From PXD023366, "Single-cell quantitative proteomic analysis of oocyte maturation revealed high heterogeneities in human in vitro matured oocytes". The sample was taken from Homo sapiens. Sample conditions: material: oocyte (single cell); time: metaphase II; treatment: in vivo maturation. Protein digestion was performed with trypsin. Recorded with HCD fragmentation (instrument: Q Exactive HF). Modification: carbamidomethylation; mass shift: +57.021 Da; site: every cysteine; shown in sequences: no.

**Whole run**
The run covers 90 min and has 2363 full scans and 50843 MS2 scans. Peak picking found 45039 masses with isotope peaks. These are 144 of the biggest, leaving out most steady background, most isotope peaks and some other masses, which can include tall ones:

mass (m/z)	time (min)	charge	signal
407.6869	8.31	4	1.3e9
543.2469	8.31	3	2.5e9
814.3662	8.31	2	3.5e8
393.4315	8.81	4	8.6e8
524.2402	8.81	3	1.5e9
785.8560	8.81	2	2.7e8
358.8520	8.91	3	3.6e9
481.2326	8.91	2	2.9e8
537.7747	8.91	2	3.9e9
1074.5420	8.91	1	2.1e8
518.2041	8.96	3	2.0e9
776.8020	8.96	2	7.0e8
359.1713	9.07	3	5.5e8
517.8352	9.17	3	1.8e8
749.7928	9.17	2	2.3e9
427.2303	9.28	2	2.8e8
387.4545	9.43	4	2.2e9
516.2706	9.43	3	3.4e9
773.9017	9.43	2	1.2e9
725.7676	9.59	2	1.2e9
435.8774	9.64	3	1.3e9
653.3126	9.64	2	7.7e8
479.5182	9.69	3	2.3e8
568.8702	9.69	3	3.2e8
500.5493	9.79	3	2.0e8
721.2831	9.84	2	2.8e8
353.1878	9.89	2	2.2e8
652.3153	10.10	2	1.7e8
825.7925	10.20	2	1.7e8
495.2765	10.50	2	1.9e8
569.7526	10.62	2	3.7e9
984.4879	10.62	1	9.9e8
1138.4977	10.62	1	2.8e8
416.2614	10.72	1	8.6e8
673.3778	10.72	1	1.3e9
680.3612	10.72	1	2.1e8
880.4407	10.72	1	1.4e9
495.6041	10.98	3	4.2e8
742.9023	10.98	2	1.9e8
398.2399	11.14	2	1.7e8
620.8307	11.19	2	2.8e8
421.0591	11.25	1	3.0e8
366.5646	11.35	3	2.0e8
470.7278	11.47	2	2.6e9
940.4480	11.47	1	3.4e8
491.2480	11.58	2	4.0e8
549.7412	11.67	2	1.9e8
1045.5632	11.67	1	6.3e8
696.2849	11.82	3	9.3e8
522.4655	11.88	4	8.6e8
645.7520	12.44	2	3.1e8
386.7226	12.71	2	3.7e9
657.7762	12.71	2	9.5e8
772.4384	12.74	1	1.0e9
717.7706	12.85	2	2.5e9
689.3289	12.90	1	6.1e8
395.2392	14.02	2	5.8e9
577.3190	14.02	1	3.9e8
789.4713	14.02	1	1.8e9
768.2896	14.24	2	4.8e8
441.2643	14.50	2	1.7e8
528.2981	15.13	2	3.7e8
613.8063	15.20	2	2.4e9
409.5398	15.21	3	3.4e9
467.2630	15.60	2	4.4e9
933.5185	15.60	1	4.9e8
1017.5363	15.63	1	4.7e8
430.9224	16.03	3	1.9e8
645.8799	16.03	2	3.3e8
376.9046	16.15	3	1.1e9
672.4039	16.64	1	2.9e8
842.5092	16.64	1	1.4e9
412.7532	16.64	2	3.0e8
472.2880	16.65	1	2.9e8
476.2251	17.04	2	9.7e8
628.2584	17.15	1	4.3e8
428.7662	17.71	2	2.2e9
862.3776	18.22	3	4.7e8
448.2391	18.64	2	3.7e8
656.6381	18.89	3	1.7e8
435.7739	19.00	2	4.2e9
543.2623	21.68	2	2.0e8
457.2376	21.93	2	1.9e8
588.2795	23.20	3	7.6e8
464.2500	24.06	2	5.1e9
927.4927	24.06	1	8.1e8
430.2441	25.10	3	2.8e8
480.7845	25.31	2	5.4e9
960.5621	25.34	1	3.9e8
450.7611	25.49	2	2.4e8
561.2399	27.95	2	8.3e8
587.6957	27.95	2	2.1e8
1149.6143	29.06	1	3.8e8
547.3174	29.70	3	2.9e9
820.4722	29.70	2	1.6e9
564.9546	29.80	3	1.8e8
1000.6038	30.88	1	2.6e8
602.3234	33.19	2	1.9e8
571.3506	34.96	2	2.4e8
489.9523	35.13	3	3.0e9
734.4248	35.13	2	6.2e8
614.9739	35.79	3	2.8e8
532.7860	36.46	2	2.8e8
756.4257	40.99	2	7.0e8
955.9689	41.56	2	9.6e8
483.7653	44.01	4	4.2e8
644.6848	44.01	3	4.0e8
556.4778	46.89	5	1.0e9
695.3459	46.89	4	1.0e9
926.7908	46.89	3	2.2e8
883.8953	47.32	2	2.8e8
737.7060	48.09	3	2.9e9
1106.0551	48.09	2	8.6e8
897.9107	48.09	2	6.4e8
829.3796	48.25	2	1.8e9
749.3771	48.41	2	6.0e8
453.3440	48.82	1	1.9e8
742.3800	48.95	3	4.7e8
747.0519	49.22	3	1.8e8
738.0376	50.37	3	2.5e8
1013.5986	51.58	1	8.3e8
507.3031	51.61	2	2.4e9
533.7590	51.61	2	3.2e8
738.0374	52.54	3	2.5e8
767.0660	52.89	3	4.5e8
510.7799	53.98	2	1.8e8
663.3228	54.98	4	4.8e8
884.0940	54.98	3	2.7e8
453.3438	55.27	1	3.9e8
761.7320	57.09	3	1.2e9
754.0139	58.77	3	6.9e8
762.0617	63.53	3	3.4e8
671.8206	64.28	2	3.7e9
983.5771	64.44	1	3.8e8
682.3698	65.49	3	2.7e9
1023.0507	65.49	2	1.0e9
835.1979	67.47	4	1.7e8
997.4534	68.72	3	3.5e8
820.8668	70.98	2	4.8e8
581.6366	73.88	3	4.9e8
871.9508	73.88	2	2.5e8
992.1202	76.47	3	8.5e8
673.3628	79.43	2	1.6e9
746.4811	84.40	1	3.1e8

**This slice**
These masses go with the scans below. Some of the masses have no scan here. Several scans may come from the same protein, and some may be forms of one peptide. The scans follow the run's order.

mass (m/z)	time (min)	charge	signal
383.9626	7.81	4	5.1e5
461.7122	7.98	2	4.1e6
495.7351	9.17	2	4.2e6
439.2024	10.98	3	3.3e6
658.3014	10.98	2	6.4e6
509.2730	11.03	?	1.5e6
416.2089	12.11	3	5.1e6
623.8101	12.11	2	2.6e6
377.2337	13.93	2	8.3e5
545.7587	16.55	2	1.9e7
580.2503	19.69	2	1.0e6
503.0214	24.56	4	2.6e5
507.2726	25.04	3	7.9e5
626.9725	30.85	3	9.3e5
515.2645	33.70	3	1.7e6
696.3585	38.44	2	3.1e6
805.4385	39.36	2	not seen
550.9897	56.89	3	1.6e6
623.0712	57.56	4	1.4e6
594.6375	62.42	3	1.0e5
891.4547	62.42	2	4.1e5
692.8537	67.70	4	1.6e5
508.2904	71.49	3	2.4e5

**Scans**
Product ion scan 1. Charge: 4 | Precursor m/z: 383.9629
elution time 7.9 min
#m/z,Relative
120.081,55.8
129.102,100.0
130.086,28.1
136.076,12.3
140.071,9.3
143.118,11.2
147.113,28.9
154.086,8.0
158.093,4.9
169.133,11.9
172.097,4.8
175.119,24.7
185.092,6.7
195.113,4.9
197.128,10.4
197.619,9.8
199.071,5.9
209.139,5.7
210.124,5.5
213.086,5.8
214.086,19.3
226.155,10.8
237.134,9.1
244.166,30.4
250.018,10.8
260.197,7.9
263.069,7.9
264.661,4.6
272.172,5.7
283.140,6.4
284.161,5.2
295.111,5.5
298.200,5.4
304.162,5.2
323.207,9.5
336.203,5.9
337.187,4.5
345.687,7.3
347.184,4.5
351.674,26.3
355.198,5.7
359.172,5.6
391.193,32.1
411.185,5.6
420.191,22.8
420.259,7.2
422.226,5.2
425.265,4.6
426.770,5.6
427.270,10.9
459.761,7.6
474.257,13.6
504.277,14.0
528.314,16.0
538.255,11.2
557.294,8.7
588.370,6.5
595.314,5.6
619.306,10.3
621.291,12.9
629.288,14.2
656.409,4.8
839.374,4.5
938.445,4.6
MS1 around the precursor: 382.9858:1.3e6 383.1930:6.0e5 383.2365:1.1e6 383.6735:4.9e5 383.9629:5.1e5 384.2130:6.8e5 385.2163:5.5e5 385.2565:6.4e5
Best candidate: RQHSSQDVHVVLK (prob. 0.99)
Source protein: NSFL1 cofactor p47 (NSFL1C, Q9UNZ2)
Matched peaks: 129.102 (y1-H2O); 147.113 (y1); 130.086 (y1-NH3); 420.191 (b7++); 504.277 (y9-NH3++); 538.255 (b9++); 260.197 (y2); 359.172 (b9+++); 411.185 (b7-H2O++); 298.200 (y5++); 422.226 (b3); 938.445 (b8); 839.374 (b7)

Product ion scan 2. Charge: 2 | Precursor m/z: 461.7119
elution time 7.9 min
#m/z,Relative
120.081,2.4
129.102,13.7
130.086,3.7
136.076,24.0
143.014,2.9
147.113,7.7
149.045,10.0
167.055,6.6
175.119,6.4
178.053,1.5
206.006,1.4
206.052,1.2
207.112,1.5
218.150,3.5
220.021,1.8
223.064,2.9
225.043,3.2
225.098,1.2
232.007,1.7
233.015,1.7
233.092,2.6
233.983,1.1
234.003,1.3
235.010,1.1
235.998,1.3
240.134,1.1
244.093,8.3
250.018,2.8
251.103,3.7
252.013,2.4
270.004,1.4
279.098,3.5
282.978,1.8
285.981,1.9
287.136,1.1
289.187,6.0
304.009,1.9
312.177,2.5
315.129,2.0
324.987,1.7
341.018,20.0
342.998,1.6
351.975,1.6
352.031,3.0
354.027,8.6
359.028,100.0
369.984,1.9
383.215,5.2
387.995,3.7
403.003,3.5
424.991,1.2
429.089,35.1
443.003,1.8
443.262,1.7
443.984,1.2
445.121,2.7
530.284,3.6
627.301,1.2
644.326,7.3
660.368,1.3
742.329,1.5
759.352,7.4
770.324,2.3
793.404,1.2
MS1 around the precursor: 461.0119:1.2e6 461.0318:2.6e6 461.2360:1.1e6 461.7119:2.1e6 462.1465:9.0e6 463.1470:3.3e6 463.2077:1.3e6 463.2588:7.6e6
Best candidate: YDNFAHR (prob. 0.99)
Source protein: Protein NipSnap homolog 3A (NIPSNAP3A, Q9UFN0) (or a close relative)
Matched peaks: 136.076 (immonium Y); 759.352 (y6); 644.326 (y5); 175.119 (y1); 383.215 (y3); 251.103 (a2); 530.284 (y4); 279.098 (b2); 312.177 (y2); 120.081 (immonium F); 742.329 (y6-NH3); 627.301 (y5-NH3)

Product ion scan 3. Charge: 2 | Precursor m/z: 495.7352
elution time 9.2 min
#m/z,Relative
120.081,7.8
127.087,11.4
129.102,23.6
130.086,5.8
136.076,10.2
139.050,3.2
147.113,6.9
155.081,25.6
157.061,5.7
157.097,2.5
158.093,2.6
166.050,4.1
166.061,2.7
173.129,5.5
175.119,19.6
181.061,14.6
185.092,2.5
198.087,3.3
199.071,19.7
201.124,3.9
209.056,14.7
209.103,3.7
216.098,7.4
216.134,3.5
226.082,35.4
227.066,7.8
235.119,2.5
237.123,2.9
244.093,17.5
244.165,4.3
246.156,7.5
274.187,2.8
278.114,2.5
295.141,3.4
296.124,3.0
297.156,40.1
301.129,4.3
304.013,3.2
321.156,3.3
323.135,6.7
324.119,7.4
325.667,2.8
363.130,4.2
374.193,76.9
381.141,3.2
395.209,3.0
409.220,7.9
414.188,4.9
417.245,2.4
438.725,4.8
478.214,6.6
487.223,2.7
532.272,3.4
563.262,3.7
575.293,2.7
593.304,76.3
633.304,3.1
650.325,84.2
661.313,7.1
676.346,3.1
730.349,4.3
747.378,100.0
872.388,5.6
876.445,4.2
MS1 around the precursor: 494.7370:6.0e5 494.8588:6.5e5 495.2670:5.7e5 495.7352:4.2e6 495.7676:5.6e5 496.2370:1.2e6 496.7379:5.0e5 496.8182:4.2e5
Best candidate: ENPGPSYAR (prob. 0.99)
Source protein: Actin-like protein 8 (ACTL8, Q9H568)
Matched peaks: 747.378 (y7); 650.325 (y6); 374.193 (y7++); 593.304 (y5); 297.156 (y5++); 226.082 (b2-H2O); 155.081 (internal PG); 175.119 (y1); 244.093 (b2); 127.087 (internal PG-CO); 136.076 (immonium Y); 409.220 (y3); 227.066 (b2-NH3); 246.156 (y2); 216.098 (a2); 324.119 (b3-NH3); 323.135 (b3-H2O); 730.349 (y7-NH3); 381.141 (b4-NH3); 633.304 (y6-NH3); 325.667 (y6++); 575.293 (y5-H2O); 487.223 (parent-NH3++); 158.093 (y1-NH3); 157.097 (internal PS-CO); 185.092 (internal PS)

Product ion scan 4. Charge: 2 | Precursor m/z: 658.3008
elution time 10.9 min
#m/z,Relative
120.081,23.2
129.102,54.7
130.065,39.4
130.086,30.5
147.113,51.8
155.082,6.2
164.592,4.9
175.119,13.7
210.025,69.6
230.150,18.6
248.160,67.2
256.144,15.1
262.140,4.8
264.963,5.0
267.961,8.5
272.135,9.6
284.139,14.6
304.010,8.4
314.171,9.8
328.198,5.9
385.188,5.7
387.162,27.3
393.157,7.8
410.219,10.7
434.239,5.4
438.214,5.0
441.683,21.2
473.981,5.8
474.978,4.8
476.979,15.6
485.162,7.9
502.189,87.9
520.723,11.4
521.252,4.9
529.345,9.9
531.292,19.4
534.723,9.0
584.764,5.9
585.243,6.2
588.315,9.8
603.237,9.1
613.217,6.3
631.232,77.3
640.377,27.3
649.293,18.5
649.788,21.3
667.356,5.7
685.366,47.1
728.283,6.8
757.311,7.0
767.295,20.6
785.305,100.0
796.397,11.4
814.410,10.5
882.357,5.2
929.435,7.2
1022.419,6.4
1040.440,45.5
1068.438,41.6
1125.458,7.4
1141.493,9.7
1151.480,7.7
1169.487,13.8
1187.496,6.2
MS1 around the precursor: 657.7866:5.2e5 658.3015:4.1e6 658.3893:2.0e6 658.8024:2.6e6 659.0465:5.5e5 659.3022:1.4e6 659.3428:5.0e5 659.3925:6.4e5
Best candidate: RDDDEPGPWTK (prob. 0.99)
Source protein: E3 ubiquitin-protein ligase UHRF1 (UHRF1, Q96T88)
Matched peaks: 785.305 (b7); 502.189 (b4); 631.232 (b5); 248.160 (y2); 129.102 (y1-H2O); 147.113 (y1); 685.366 (y6); 1040.440 (a9); 1068.438 (b9); 130.086 (y1-NH3); 387.162 (b3); 649.788 (parent-NH3++); 441.683 (b8++); 767.295 (b7-H2O); 531.292 (y4); 230.150 (y2-H2O); 649.293 (parent-H2O++); 256.144 (internal PW-CO); 284.139 (internal PW); 1169.487 (b10); 796.397 (y7-H2O); 814.410 (y7); 588.315 (y5); 1141.493 (a10); 272.135 (b2); 603.237 (a5); 534.723 (b9++); 485.162 (b4-NH3); 393.157 (b7++); 1151.480 (b10-H2O); 929.435 (y8); 757.311 (a7); 728.283 (b6); 613.217 (b5-H2O); 585.243 (b10++); 155.082 (internal PG); 667.356 (y6-H2O); 385.188 (internal PWT); 434.239 (y3); 882.357 (b8); 438.214 (internal PGPW)

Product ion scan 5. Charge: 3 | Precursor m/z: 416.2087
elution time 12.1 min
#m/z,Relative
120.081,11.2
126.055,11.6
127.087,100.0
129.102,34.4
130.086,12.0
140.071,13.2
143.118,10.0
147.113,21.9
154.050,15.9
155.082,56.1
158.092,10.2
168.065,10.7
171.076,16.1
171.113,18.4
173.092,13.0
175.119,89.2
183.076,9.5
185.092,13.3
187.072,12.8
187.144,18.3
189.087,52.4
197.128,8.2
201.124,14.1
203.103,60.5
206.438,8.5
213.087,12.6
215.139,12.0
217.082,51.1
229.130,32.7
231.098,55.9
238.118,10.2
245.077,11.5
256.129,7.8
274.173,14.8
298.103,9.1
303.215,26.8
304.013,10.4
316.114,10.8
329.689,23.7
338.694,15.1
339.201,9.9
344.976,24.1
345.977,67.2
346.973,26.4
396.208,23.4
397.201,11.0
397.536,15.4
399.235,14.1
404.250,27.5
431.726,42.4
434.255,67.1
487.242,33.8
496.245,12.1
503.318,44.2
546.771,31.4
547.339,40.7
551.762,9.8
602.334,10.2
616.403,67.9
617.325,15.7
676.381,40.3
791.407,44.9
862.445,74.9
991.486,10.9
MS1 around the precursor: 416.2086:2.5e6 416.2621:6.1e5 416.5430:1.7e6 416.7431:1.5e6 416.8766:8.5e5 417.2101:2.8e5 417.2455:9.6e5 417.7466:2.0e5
Best candidate: GPTEADELMKR (prob. 0.99)
Source protein: Glucose-6-phosphate 1-dehydrogenase (G6PD, P11413)
Matched peaks: 127.087 (a2); 175.119 (y1); 862.445 (y7); 434.255 (y3); 203.103 (internal TE-CO); 155.082 (b2); 231.098 (internal TE); 217.082 (internal DE-CO); 791.407 (y6); 431.726 (y7++); 547.339 (y4); 676.381 (y5); 487.242 (y8-H2O++); 546.771 (y9++); 303.215 (y2); 329.689 (y5-H2O++); 396.208 (y6++); 397.536 (y10+++ 13C); 338.694 (y5++); 274.173 (y4++); 187.072 (internal AD); 213.087 (internal TE-H2O); 496.245 (y8++); 245.077 (internal DE); 397.201 (y10+++); 991.486 (y8); 316.114 (internal EAD); 158.092 (y1-NH3); 238.118 (b3-H2O); 298.103 (internal EAD-H2O); 256.129 (b3)

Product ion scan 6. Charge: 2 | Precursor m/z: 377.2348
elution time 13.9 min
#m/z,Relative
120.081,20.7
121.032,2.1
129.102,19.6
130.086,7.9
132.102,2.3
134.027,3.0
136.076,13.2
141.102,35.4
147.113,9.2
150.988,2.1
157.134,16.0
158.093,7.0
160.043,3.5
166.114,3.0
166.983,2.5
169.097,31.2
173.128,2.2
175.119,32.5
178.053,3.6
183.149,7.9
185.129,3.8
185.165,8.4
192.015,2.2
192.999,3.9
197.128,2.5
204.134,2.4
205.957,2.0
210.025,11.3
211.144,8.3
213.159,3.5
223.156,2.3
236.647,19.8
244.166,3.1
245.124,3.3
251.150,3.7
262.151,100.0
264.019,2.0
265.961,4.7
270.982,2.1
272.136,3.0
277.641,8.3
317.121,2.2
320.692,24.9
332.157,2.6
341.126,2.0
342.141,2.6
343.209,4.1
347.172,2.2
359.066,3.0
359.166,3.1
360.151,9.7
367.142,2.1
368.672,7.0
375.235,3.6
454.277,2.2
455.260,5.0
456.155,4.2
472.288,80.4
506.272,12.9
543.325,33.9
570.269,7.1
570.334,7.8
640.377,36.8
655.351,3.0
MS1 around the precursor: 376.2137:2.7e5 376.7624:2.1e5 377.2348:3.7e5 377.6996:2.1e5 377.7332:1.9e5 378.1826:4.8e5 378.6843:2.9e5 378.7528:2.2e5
Best candidate: IPAPSIR (prob. 0.95)
Source protein: Protein HIDE1 (HIDE1, A8MVS5)
Matched peaks: 472.288 (y4); 640.377 (y6); 543.325 (y5); 175.119 (y1); 320.692 (y6++); 236.647 (y4++); 211.144 (b2); 183.149 (a2); 158.093 (y1-NH3); 455.260 (y4-NH3); 375.235 (y3); 454.277 (y4-H2O)

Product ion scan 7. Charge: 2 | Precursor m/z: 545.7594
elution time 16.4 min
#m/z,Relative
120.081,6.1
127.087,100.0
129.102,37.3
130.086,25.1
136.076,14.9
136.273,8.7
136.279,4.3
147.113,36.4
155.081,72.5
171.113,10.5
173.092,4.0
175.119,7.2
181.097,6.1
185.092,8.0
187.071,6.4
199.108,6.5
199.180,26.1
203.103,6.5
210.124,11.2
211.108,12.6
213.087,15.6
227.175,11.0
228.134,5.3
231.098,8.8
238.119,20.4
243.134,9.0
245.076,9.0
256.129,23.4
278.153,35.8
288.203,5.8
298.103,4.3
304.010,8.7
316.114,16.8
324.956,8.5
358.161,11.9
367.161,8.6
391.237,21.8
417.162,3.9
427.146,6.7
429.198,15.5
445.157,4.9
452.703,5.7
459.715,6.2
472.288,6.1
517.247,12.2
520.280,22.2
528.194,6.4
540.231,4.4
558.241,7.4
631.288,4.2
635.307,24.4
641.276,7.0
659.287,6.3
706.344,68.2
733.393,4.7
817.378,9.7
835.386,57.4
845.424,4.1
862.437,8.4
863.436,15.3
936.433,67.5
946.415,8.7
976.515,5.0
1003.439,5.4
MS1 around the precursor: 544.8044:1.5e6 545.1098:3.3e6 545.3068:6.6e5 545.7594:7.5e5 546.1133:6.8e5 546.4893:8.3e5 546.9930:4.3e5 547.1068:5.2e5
Relative to scan 5, this peptide measures about 156.10 Da lighter. Recurring here: scan 5's b2 and b3. Shifted by that mass: that scan's y2 to 147.113 (y1 here), y3 to 278.153 (y2 here), y4 to 391.237 (y3 here), y5 to 520.280 (y4 here), y6 to 635.307 (y5 here).
Best candidate: GPTEADELMK (prob. 0.99)
Source protein: Glucose-6-phosphate 1-dehydrogenase (G6PD, P11413)
Matched peaks: 127.087 (a2); 155.081 (b2); 706.344 (y6); 936.433 (y8); 835.386 (y7); 129.102 (y1-H2O); 147.113 (y1); 278.153 (y2); 130.086 (y1-NH3); 635.307 (y5); 256.129 (b3); 520.280 (y4); 391.237 (y3); 238.119 (b3-H2O); 316.114 (internal EAD); 213.087 (internal TE-H2O); 429.198 (internal ADEL); 517.247 (y9++); 358.161 (internal DEL); 171.113 (internal PT-CO); 817.378 (y7-H2O); 243.134 (internal EL); 245.076 (internal DE); 231.098 (internal TE); 367.161 (b4-H2O); 203.103 (internal TE-CO); 199.108 (internal PT); 187.071 (internal AD); 459.715 (y8-H2O++); 181.097 (internal PT-H2O); 228.134 (a3); 445.157 (internal EADE); 298.103 (internal EAD-H2O); 417.162 (internal TEAD)

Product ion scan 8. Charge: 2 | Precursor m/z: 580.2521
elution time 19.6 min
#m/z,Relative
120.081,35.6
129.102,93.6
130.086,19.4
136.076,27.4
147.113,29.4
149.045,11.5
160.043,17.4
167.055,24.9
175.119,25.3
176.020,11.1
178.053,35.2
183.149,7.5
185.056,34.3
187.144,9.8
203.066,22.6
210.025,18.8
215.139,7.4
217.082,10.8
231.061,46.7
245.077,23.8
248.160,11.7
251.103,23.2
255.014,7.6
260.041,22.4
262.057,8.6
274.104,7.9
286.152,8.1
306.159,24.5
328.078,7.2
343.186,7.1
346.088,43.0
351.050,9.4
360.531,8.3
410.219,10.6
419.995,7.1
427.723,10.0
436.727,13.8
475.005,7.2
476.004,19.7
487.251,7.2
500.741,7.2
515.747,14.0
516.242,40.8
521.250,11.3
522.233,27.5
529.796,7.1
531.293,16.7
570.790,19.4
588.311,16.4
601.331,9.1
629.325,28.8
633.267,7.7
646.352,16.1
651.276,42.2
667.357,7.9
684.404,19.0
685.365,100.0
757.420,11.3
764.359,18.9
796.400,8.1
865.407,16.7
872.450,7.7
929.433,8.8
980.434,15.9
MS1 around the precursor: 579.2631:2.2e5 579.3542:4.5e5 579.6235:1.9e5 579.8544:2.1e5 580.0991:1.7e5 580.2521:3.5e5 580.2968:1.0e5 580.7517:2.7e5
Relative to scan 4, this peptide measures about 156.10 Da lighter. Shared peaks include scan 4's y1, y2, y4, y5, y6 and y8. Shifted by that mass: scan 4's b3 to 231.061 (b2 here), b4 to 346.088 (b3 here).
Best candidate: DDDEPGPWTK (prob. 0.99)
Source protein: E3 ubiquitin-protein ligase UHRF1 (UHRF1, Q96T88)
Matched peaks: 685.365 (y6); 129.102 (y1-H2O); 231.061 (b2); 346.088 (b3); 147.113 (y1); 203.066 (a2); 130.086 (y1-NH3); 531.293 (y4); 588.311 (y5); 248.160 (y2); 929.433 (y8); 796.400 (y7-H2O); 667.357 (y6-H2O); 328.078 (b3-H2O); 343.186 (y6++)

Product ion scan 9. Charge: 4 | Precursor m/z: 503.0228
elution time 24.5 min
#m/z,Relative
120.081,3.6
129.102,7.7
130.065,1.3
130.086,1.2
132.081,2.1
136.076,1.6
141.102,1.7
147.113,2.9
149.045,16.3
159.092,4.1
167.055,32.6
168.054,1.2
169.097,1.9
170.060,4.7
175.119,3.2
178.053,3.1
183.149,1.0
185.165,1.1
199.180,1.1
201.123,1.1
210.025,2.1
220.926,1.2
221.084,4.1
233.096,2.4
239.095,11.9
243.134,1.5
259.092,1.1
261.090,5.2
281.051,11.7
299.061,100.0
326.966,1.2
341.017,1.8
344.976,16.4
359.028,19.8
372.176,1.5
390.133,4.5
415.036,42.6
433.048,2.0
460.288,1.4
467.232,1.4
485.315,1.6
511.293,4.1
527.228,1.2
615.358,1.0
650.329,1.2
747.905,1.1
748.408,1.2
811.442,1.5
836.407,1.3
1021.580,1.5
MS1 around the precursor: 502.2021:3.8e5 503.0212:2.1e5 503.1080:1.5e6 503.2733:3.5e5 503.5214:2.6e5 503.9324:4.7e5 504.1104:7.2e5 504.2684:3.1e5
Best candidate: WAEKPAFGTPLEEHLKR (prob. 0.90)
Source protein: Rho GTPase-activating protein 17 (ARHGAP17, Q68EM7)
Matched peaks: 511.293 (y8++); 159.092 (immonium W); 120.081 (immonium F); 175.119 (y1); 811.442 (y6); 1021.580 (y8); 748.408 (y13++ 13C); 747.905 (y13++)

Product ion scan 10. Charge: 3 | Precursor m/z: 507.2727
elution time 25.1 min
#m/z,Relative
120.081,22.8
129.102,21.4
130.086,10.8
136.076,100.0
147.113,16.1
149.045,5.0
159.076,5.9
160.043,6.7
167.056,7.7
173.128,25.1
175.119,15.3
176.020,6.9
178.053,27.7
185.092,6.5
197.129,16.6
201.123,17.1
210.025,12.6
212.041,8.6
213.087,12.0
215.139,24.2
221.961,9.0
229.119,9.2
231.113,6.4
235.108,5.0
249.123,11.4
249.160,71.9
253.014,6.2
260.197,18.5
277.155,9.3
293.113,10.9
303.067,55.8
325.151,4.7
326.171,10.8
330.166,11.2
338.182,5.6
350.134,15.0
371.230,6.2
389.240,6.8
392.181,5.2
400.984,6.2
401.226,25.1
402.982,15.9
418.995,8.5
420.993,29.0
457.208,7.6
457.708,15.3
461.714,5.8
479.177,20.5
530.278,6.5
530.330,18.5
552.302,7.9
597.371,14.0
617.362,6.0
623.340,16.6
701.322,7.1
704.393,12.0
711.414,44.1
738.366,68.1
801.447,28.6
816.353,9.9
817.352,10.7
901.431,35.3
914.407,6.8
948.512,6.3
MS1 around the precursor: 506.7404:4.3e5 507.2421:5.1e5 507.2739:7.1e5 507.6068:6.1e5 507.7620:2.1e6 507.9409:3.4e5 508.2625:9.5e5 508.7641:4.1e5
Best candidate: EITVEFPSSPGTKK (prob. 0.90)
Source protein: Zona pellucida sperm-binding protein 2 (ZP2, Q05996)
Matched peaks: 801.447 (y8); 401.226 (y8++); 215.139 (a2); 120.081 (immonium F); 129.102 (y1-H2O); 530.330 (y5); 147.113 (y1); 704.393 (y7); 130.086 (y1-NH3); 326.171 (b3-H2O); 530.278 (y10-H2O++); 948.512 (y9); 617.362 (y6)
Looks chimeric with: LYDAYELK (2+, m/z 507.76): 260.197 (y2); 277.155 (b2); 389.240 (y3); 392.181 (b3); 552.302 (y4); 623.340 (y5); 738.366 (y6); 901.431 (y7)

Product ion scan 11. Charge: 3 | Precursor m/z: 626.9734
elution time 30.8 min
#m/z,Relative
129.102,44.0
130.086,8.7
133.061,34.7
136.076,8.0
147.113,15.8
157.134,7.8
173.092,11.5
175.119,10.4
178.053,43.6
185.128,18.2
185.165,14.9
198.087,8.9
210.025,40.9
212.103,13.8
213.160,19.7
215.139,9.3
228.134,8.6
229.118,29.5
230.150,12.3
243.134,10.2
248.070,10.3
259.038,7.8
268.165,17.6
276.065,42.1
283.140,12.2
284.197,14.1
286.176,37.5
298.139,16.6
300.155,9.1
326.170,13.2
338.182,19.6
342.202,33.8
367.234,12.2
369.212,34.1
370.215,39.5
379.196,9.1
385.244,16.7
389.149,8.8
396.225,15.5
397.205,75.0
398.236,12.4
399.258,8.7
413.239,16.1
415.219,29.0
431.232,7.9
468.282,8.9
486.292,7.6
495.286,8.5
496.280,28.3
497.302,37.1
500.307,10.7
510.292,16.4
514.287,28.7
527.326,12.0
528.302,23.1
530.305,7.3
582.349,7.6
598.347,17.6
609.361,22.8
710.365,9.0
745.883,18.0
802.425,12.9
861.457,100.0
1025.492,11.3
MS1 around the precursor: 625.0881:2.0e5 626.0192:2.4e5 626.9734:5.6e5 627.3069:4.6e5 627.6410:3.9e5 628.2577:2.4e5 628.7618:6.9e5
Best candidate: DCLADVDTKPAYQNLR (prob. 0.90)
Source protein: Biorientation of chromosomes in cell division protein 1 (BOD1, Q96IK1) (or a close relative)
Matched peaks: 861.457 (y7); 276.065 (b2); 745.883 (y13++); 802.425 (y14++); 175.119 (y1); 248.070 (a2); 710.365 (y12++); 389.149 (b3); 136.076 (immonium Y); 431.232 (y7++); 530.305 (y4)

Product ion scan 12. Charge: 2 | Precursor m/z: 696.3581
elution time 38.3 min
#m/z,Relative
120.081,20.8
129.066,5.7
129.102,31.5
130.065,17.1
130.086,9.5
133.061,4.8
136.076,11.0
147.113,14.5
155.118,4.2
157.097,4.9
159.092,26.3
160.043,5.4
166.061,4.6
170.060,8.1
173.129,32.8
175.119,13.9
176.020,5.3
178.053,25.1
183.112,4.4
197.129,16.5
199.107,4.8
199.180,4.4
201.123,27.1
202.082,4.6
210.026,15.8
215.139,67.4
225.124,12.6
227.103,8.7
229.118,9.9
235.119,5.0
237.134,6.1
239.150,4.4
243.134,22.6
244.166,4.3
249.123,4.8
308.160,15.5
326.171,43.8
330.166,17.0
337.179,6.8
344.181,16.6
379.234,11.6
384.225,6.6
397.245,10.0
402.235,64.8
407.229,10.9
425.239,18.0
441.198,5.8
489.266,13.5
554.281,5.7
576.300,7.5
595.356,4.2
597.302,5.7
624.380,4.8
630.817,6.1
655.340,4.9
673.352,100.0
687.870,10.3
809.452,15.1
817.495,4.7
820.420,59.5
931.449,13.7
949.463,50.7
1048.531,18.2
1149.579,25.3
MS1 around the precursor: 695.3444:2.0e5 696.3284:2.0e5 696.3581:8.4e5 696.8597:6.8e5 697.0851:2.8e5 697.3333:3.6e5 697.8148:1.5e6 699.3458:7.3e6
Compared with scan 10, this peptide measures about 128.09 Da lighter. The peaks in common include that scan's y1. Shifted by that mass, divided by the ion's charge: scan 10's y5 to 402.235 (y4 here), y6 to 489.266 (y5 here), y7 to 576.300 (y6 here), y8 to 673.352 (y7 here), y8++ to 337.179 (y7++ here).
Best candidate: EITVEFPSSPGTK (prob. 0.99)
Source protein: Zona pellucida sperm-binding protein 2 (ZP2, Q05996)
Matched peaks: 673.352 (y7); 215.139 (a2); 402.235 (y4); 820.420 (y8); 949.463 (y9); 326.171 (b3-H2O); 173.129 (internal TV-CO); 129.102 (y1-H2O); 201.123 (internal TV); 1149.579 (y11); 243.134 (b2); 120.081 (immonium F); 1048.531 (y10); 425.239 (b4-H2O); 330.166 (internal TVE); 344.181 (b3); 147.113 (y1); 931.449 (y9-H2O); 489.266 (y5); 225.124 (b2-H2O); 229.118 (internal VE); 130.086 (y1-NH3); 576.300 (y6); 337.179 (y7++); 384.225 (y4-H2O); 554.281 (b5-H2O); 655.340 (y7-H2O); 183.112 (internal TV-H2O)

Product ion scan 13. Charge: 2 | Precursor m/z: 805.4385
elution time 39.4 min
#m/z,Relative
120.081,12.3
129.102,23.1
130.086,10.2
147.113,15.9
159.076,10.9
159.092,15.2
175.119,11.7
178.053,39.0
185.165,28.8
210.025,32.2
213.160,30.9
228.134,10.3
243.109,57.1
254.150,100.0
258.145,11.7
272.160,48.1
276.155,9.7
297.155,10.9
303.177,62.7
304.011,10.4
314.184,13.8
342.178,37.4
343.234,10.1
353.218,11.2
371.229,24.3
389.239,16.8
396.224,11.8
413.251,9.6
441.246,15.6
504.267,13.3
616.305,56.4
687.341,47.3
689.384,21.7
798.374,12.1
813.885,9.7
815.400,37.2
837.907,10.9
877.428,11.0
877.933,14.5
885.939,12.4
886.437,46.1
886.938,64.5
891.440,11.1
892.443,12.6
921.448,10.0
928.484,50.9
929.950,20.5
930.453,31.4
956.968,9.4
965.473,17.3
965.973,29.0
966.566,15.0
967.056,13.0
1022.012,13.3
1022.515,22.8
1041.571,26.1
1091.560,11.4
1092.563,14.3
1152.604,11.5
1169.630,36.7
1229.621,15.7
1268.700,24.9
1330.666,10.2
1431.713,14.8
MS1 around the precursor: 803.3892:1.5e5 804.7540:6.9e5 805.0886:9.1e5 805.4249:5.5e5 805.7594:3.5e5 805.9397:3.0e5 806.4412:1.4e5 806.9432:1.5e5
Best candidate: GGQVVQLLQAPTDQR (prob. 0.99)
Source protein: Protein HIDE1 (HIDE1, A8MVS5)
Matched peaks: 303.177 (y2); 243.109 (b3); 616.305 (y5); 928.484 (y8); 687.341 (y6); 342.178 (b4); 815.400 (y7); 1169.630 (y10); 1041.571 (y9); 1268.700 (y11); 441.246 (b5); 314.184 (a4); 798.374 (y7-NH3); 175.119 (y1); 1152.604 (y10-NH3); 297.155 (internal QAP); 413.251 (a5)

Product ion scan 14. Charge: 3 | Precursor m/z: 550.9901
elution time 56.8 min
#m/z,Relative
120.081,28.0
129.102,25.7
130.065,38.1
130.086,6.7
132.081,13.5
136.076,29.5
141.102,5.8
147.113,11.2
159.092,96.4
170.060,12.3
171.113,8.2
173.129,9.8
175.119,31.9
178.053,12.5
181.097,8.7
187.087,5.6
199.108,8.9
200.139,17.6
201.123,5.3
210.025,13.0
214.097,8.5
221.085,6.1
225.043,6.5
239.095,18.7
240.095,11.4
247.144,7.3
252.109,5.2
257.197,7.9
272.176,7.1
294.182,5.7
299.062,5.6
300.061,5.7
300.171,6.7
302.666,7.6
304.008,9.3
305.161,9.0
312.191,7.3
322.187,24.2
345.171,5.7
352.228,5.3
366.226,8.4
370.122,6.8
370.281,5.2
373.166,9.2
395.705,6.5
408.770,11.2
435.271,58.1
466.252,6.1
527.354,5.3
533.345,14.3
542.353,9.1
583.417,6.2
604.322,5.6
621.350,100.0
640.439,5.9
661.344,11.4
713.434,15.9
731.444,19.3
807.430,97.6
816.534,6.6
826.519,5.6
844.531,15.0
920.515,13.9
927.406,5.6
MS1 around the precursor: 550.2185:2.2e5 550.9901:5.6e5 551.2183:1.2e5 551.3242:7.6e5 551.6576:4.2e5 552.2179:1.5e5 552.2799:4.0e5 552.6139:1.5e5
Best candidate: KKIYPTIWWLFR (prob. 0.99)
Source protein: Glucose-6-phosphate 1-dehydrogenase (G6PD, P11413)
Matched peaks: 621.350 (y4); 807.430 (y5); 159.092 (immonium W); 435.271 (y3); 175.119 (y1); 136.076 (immonium Y); 120.081 (immonium F); 129.102 (b2++); 322.187 (y2); 731.444 (b6); 713.434 (b6-H2O); 844.531 (b7); 533.345 (b4); 920.515 (y6); 373.166 (internal WW); 305.161 (y2-NH3); 199.108 (internal PT); 181.097 (internal PT-H2O); 366.226 (b6++); 171.113 (internal PT-CO); 257.197 (b2); 302.666 (y4-NH3++); 312.191 (internal PTI); 272.176 (internal IW-CO); 300.171 (internal IW); 816.534 (a7); 395.705 (y5-NH3++); 294.182 (internal PTI-H2O); 345.171 (internal WW-CO); 604.322 (y4-NH3); 826.519 (b7-H2O); 370.281 (b3)

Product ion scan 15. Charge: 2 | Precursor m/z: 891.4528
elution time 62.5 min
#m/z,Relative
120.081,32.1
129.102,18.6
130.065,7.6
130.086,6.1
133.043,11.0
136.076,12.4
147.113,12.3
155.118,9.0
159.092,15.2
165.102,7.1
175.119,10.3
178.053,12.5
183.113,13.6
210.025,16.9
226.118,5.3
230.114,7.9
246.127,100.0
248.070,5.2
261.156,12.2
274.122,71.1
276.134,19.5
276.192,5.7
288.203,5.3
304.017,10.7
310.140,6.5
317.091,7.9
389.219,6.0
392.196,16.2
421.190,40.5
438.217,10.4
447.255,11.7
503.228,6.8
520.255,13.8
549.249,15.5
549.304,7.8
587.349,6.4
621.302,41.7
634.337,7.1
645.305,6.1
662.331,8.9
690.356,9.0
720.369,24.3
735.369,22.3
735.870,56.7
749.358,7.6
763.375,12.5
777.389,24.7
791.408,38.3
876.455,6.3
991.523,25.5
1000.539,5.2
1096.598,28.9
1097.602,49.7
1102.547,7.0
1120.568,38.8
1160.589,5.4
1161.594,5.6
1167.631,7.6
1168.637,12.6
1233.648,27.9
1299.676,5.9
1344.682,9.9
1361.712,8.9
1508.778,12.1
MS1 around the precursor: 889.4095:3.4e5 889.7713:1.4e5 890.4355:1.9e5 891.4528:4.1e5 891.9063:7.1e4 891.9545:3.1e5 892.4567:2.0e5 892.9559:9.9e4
Best candidate: CLFQLETVAVTQMNK (prob. 0.99)
Source protein: Actin-like protein 8 (ACTL8, Q9H568)
Matched peaks: 246.127 (a2); 274.122 (b2); 621.302 (y5); 421.190 (b3); 1120.568 (y10); 791.408 (y7); 120.081 (immonium F); 1233.648 (y11); 991.523 (y9); 720.369 (y6); 276.134 (internal FQ); 129.102 (y1-H2O); 392.196 (y3); 549.249 (b4); 520.255 (y4); 147.113 (y1); 261.156 (y2); 1508.778 (y13); 133.043 (a1); 1344.682 (y12-NH3); 1361.712 (y12); 662.331 (b5); 230.114 (internal TQ); 634.337 (a5); 1102.547 (y10-H2O); 503.228 (y4-NH3); 645.305 (b5-NH3); 130.086 (y1-NH3); 389.219 (internal LFQ); 1161.594 (b10)

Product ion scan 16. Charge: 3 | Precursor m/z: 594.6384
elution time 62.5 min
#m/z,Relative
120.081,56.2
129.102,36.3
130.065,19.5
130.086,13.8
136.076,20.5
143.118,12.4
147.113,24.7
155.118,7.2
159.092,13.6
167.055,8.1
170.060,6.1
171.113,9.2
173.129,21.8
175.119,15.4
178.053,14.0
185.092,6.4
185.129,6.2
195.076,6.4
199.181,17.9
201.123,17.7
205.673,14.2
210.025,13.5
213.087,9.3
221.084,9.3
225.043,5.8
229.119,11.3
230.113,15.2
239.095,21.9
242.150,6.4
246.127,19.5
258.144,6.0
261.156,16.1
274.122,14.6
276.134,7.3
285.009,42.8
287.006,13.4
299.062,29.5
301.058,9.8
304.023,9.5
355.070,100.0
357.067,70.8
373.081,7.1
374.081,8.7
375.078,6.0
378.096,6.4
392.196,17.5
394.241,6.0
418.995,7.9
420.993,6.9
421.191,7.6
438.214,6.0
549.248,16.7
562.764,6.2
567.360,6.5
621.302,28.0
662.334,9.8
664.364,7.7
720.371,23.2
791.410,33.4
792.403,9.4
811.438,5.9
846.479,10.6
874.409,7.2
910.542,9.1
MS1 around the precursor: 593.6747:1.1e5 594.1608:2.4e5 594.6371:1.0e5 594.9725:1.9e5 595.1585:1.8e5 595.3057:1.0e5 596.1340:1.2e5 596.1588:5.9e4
Same neutral mass as scan 15, in a different charge state and at about the same time. Recurring here: that scan's b4, b5, y1, y2, y3, y5, y6 and y7.
Best candidate: CLFQLETVAVTQMNK (prob. 0.99)
Source protein: Actin-like protein 8 (ACTL8, Q9H568)
Matched peaks: 120.081 (immonium F); 129.102 (y1-H2O); 791.410 (y7); 621.302 (y5); 147.113 (y1); 720.371 (y6); 246.127 (a2); 392.196 (y3); 549.248 (b4); 261.156 (y2); 274.122 (b2); 130.086 (y1-NH3); 662.334 (b5); 421.191 (b3); 874.409 (b7-H2O); 811.438 (y14++)

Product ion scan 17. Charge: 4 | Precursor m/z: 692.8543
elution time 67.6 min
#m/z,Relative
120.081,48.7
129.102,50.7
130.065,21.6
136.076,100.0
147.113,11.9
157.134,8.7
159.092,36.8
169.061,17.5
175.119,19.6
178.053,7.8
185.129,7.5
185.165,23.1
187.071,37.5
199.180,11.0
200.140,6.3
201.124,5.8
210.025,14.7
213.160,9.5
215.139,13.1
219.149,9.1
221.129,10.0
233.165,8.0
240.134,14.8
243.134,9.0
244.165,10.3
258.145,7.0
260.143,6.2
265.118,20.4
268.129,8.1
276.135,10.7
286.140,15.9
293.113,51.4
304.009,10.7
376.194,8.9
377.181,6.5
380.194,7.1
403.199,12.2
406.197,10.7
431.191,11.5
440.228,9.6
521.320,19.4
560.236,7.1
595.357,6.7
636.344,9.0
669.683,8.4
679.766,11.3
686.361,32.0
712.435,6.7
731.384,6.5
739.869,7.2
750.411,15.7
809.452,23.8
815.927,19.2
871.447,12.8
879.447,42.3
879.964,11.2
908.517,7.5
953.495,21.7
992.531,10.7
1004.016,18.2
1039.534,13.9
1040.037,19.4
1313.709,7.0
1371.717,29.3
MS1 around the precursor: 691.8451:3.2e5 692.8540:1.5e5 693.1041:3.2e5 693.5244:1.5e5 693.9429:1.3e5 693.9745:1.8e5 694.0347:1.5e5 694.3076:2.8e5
Best candidate: EGVYELATFQMKPGGPALWGDAFKR (prob. 0.99)
Source protein: Protein NipSnap homolog 3A (NIPSNAP3A, Q9UFN0)
Matched peaks: 136.076 (immonium Y); 293.113 (internal YE); 120.081 (immonium F); 879.447 (y7); 187.071 (b2); 159.092 (immonium W); 686.361 (y13++); 1371.717 (y13); 953.495 (y17++); 265.118 (internal YE-CO); 175.119 (y1); 1040.037 (y19++ 13C); 521.320 (y4); 815.927 (y15++); 1004.016 (y18++); 169.061 (b2-H2O); 286.140 (b3); 750.411 (y14++); 1039.534 (y19++); 215.139 (internal EL-CO); 871.447 (y16-NH3++); 431.191 (b4-H2O); 879.964 (y16++); 276.135 (internal FQ); 406.197 (internal YEL); 992.531 (y8); 440.228 (y7++); 243.134 (internal EL); 636.344 (y5); 157.134 (internal LA-CO); 669.683 (y18+++); 268.129 (b3-H2O); 185.129 (internal LA); 560.236 (b5-H2O); 380.194 (internal PGGPA); 258.145 (a3); 377.181 (internal TFQ); 260.143 (internal MK)

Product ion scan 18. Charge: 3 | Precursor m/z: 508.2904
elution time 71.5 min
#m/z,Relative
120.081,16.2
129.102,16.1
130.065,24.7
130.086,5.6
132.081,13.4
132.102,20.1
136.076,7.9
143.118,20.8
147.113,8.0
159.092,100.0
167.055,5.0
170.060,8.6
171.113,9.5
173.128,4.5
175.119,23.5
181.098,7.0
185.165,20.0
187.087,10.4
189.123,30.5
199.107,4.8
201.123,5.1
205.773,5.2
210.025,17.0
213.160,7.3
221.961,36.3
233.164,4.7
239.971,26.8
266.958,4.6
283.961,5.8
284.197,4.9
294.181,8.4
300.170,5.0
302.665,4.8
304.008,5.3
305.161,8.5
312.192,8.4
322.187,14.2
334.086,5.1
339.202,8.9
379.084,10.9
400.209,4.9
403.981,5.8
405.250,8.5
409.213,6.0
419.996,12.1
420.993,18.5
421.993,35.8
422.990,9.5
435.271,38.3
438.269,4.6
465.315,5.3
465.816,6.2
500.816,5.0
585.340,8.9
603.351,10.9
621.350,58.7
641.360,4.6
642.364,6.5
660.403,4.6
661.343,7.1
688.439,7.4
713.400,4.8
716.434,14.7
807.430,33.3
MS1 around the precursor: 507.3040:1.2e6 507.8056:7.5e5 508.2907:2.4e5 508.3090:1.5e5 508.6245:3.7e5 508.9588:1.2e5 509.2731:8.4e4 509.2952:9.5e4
Against scan 14, this peptide measures about 128.10 Da lighter. The peaks in common include scan 14's y1, y2, y3, y4 and y5. Moved by the same mass: that scan's b4 to 405.250 (b3 here), b6 to 603.351 (b5 here), b7 to 716.434 (b6 here).
Best candidate: KIYPTIWWLFR (prob. 0.99)
Source protein: Glucose-6-phosphate 1-dehydrogenase (G6PD, P11413)
Matched peaks: 159.092 (immonium W); 621.350 (y4); 435.271 (y3); 807.430 (y5); 175.119 (y1); 120.081 (immonium F); 716.434 (b6); 322.187 (y2); 603.351 (b5); 585.340 (b5-H2O); 305.161 (y2-NH3); 405.250 (b3); 312.192 (internal PTI); 294.181 (internal PTI-H2O); 136.076 (immonium Y); 688.439 (a6); 302.665 (y4-NH3++)

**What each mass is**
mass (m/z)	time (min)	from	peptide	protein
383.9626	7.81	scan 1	RQHSSQDVHVVLK	NSFL1C
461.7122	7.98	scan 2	YDNFAHR	NIPSNAP3A (or a close relative)
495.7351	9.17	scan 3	ENPGPSYAR	ACTL8
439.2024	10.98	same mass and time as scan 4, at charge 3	RDDDEPGPWTK	UHRF1
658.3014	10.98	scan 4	RDDDEPGPWTK	UHRF1
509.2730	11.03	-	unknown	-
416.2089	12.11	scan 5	GPTEADELMKR	G6PD
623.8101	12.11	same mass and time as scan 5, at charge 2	GPTEADELMKR	G6PD
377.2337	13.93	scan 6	IPAPSIR	HIDE1
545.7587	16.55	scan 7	GPTEADELMK	G6PD
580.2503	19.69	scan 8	DDDEPGPWTK	UHRF1
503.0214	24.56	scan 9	WAEKPAFGTPLEEHLKR	ARHGAP17
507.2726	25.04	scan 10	EITVEFPSSPGTKK	ZP2
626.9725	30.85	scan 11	DCLADVDTKPAYQNLR	BOD1 (or a close relative)
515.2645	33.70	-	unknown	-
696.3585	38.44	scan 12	EITVEFPSSPGTK	ZP2
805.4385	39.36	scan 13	GGQVVQLLQAPTDQR	HIDE1
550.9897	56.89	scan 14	KKIYPTIWWLFR	G6PD
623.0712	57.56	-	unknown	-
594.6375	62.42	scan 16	CLFQLETVAVTQMNK	ACTL8
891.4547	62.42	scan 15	CLFQLETVAVTQMNK	ACTL8
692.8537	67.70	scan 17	EGVYELATFQMKPGGPALWGDAFKR	NIPSNAP3A
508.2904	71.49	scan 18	KIYPTIWWLFR	G6PD

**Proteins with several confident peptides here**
- Scans 2 and 17: 2 peptides of Protein NipSnap homolog 3A (NIPSNAP3A, Q9UFN0). These scans cover residues 90-96 and 143-167 of its 247 residues. 1 of the peptides could also come from a close relative.
- Scans 3, 15 and 16: 2 peptides of Actin-like protein 8 (ACTL8, Q9H568). These scans cover residues 40-48 and 197-211 of its 366 residues.
- Scans 4 and 8: 2 peptides of E3 ubiquitin-protein ligase UHRF1 (UHRF1, Q96T88). These scans cover residues 582-592 of its 793 residues.
- Scans 5, 7, 14 and 18: 4 peptides of Glucose-6-phosphate 1-dehydrogenase (G6PD, P11413). These scans cover residues 46-57 and 488-498 of its 515 residues.
- Scans 6 and 13: 2 peptides of Protein HIDE1 (HIDE1, A8MVS5). These scans cover residues 15-21 and 54-68 of its 230 residues.
- Scans 10 and 12: 2 peptides of Zona pellucida sperm-binding protein 2 (ZP2, Q05996). These scans cover residues 59-72 of its 745 residues.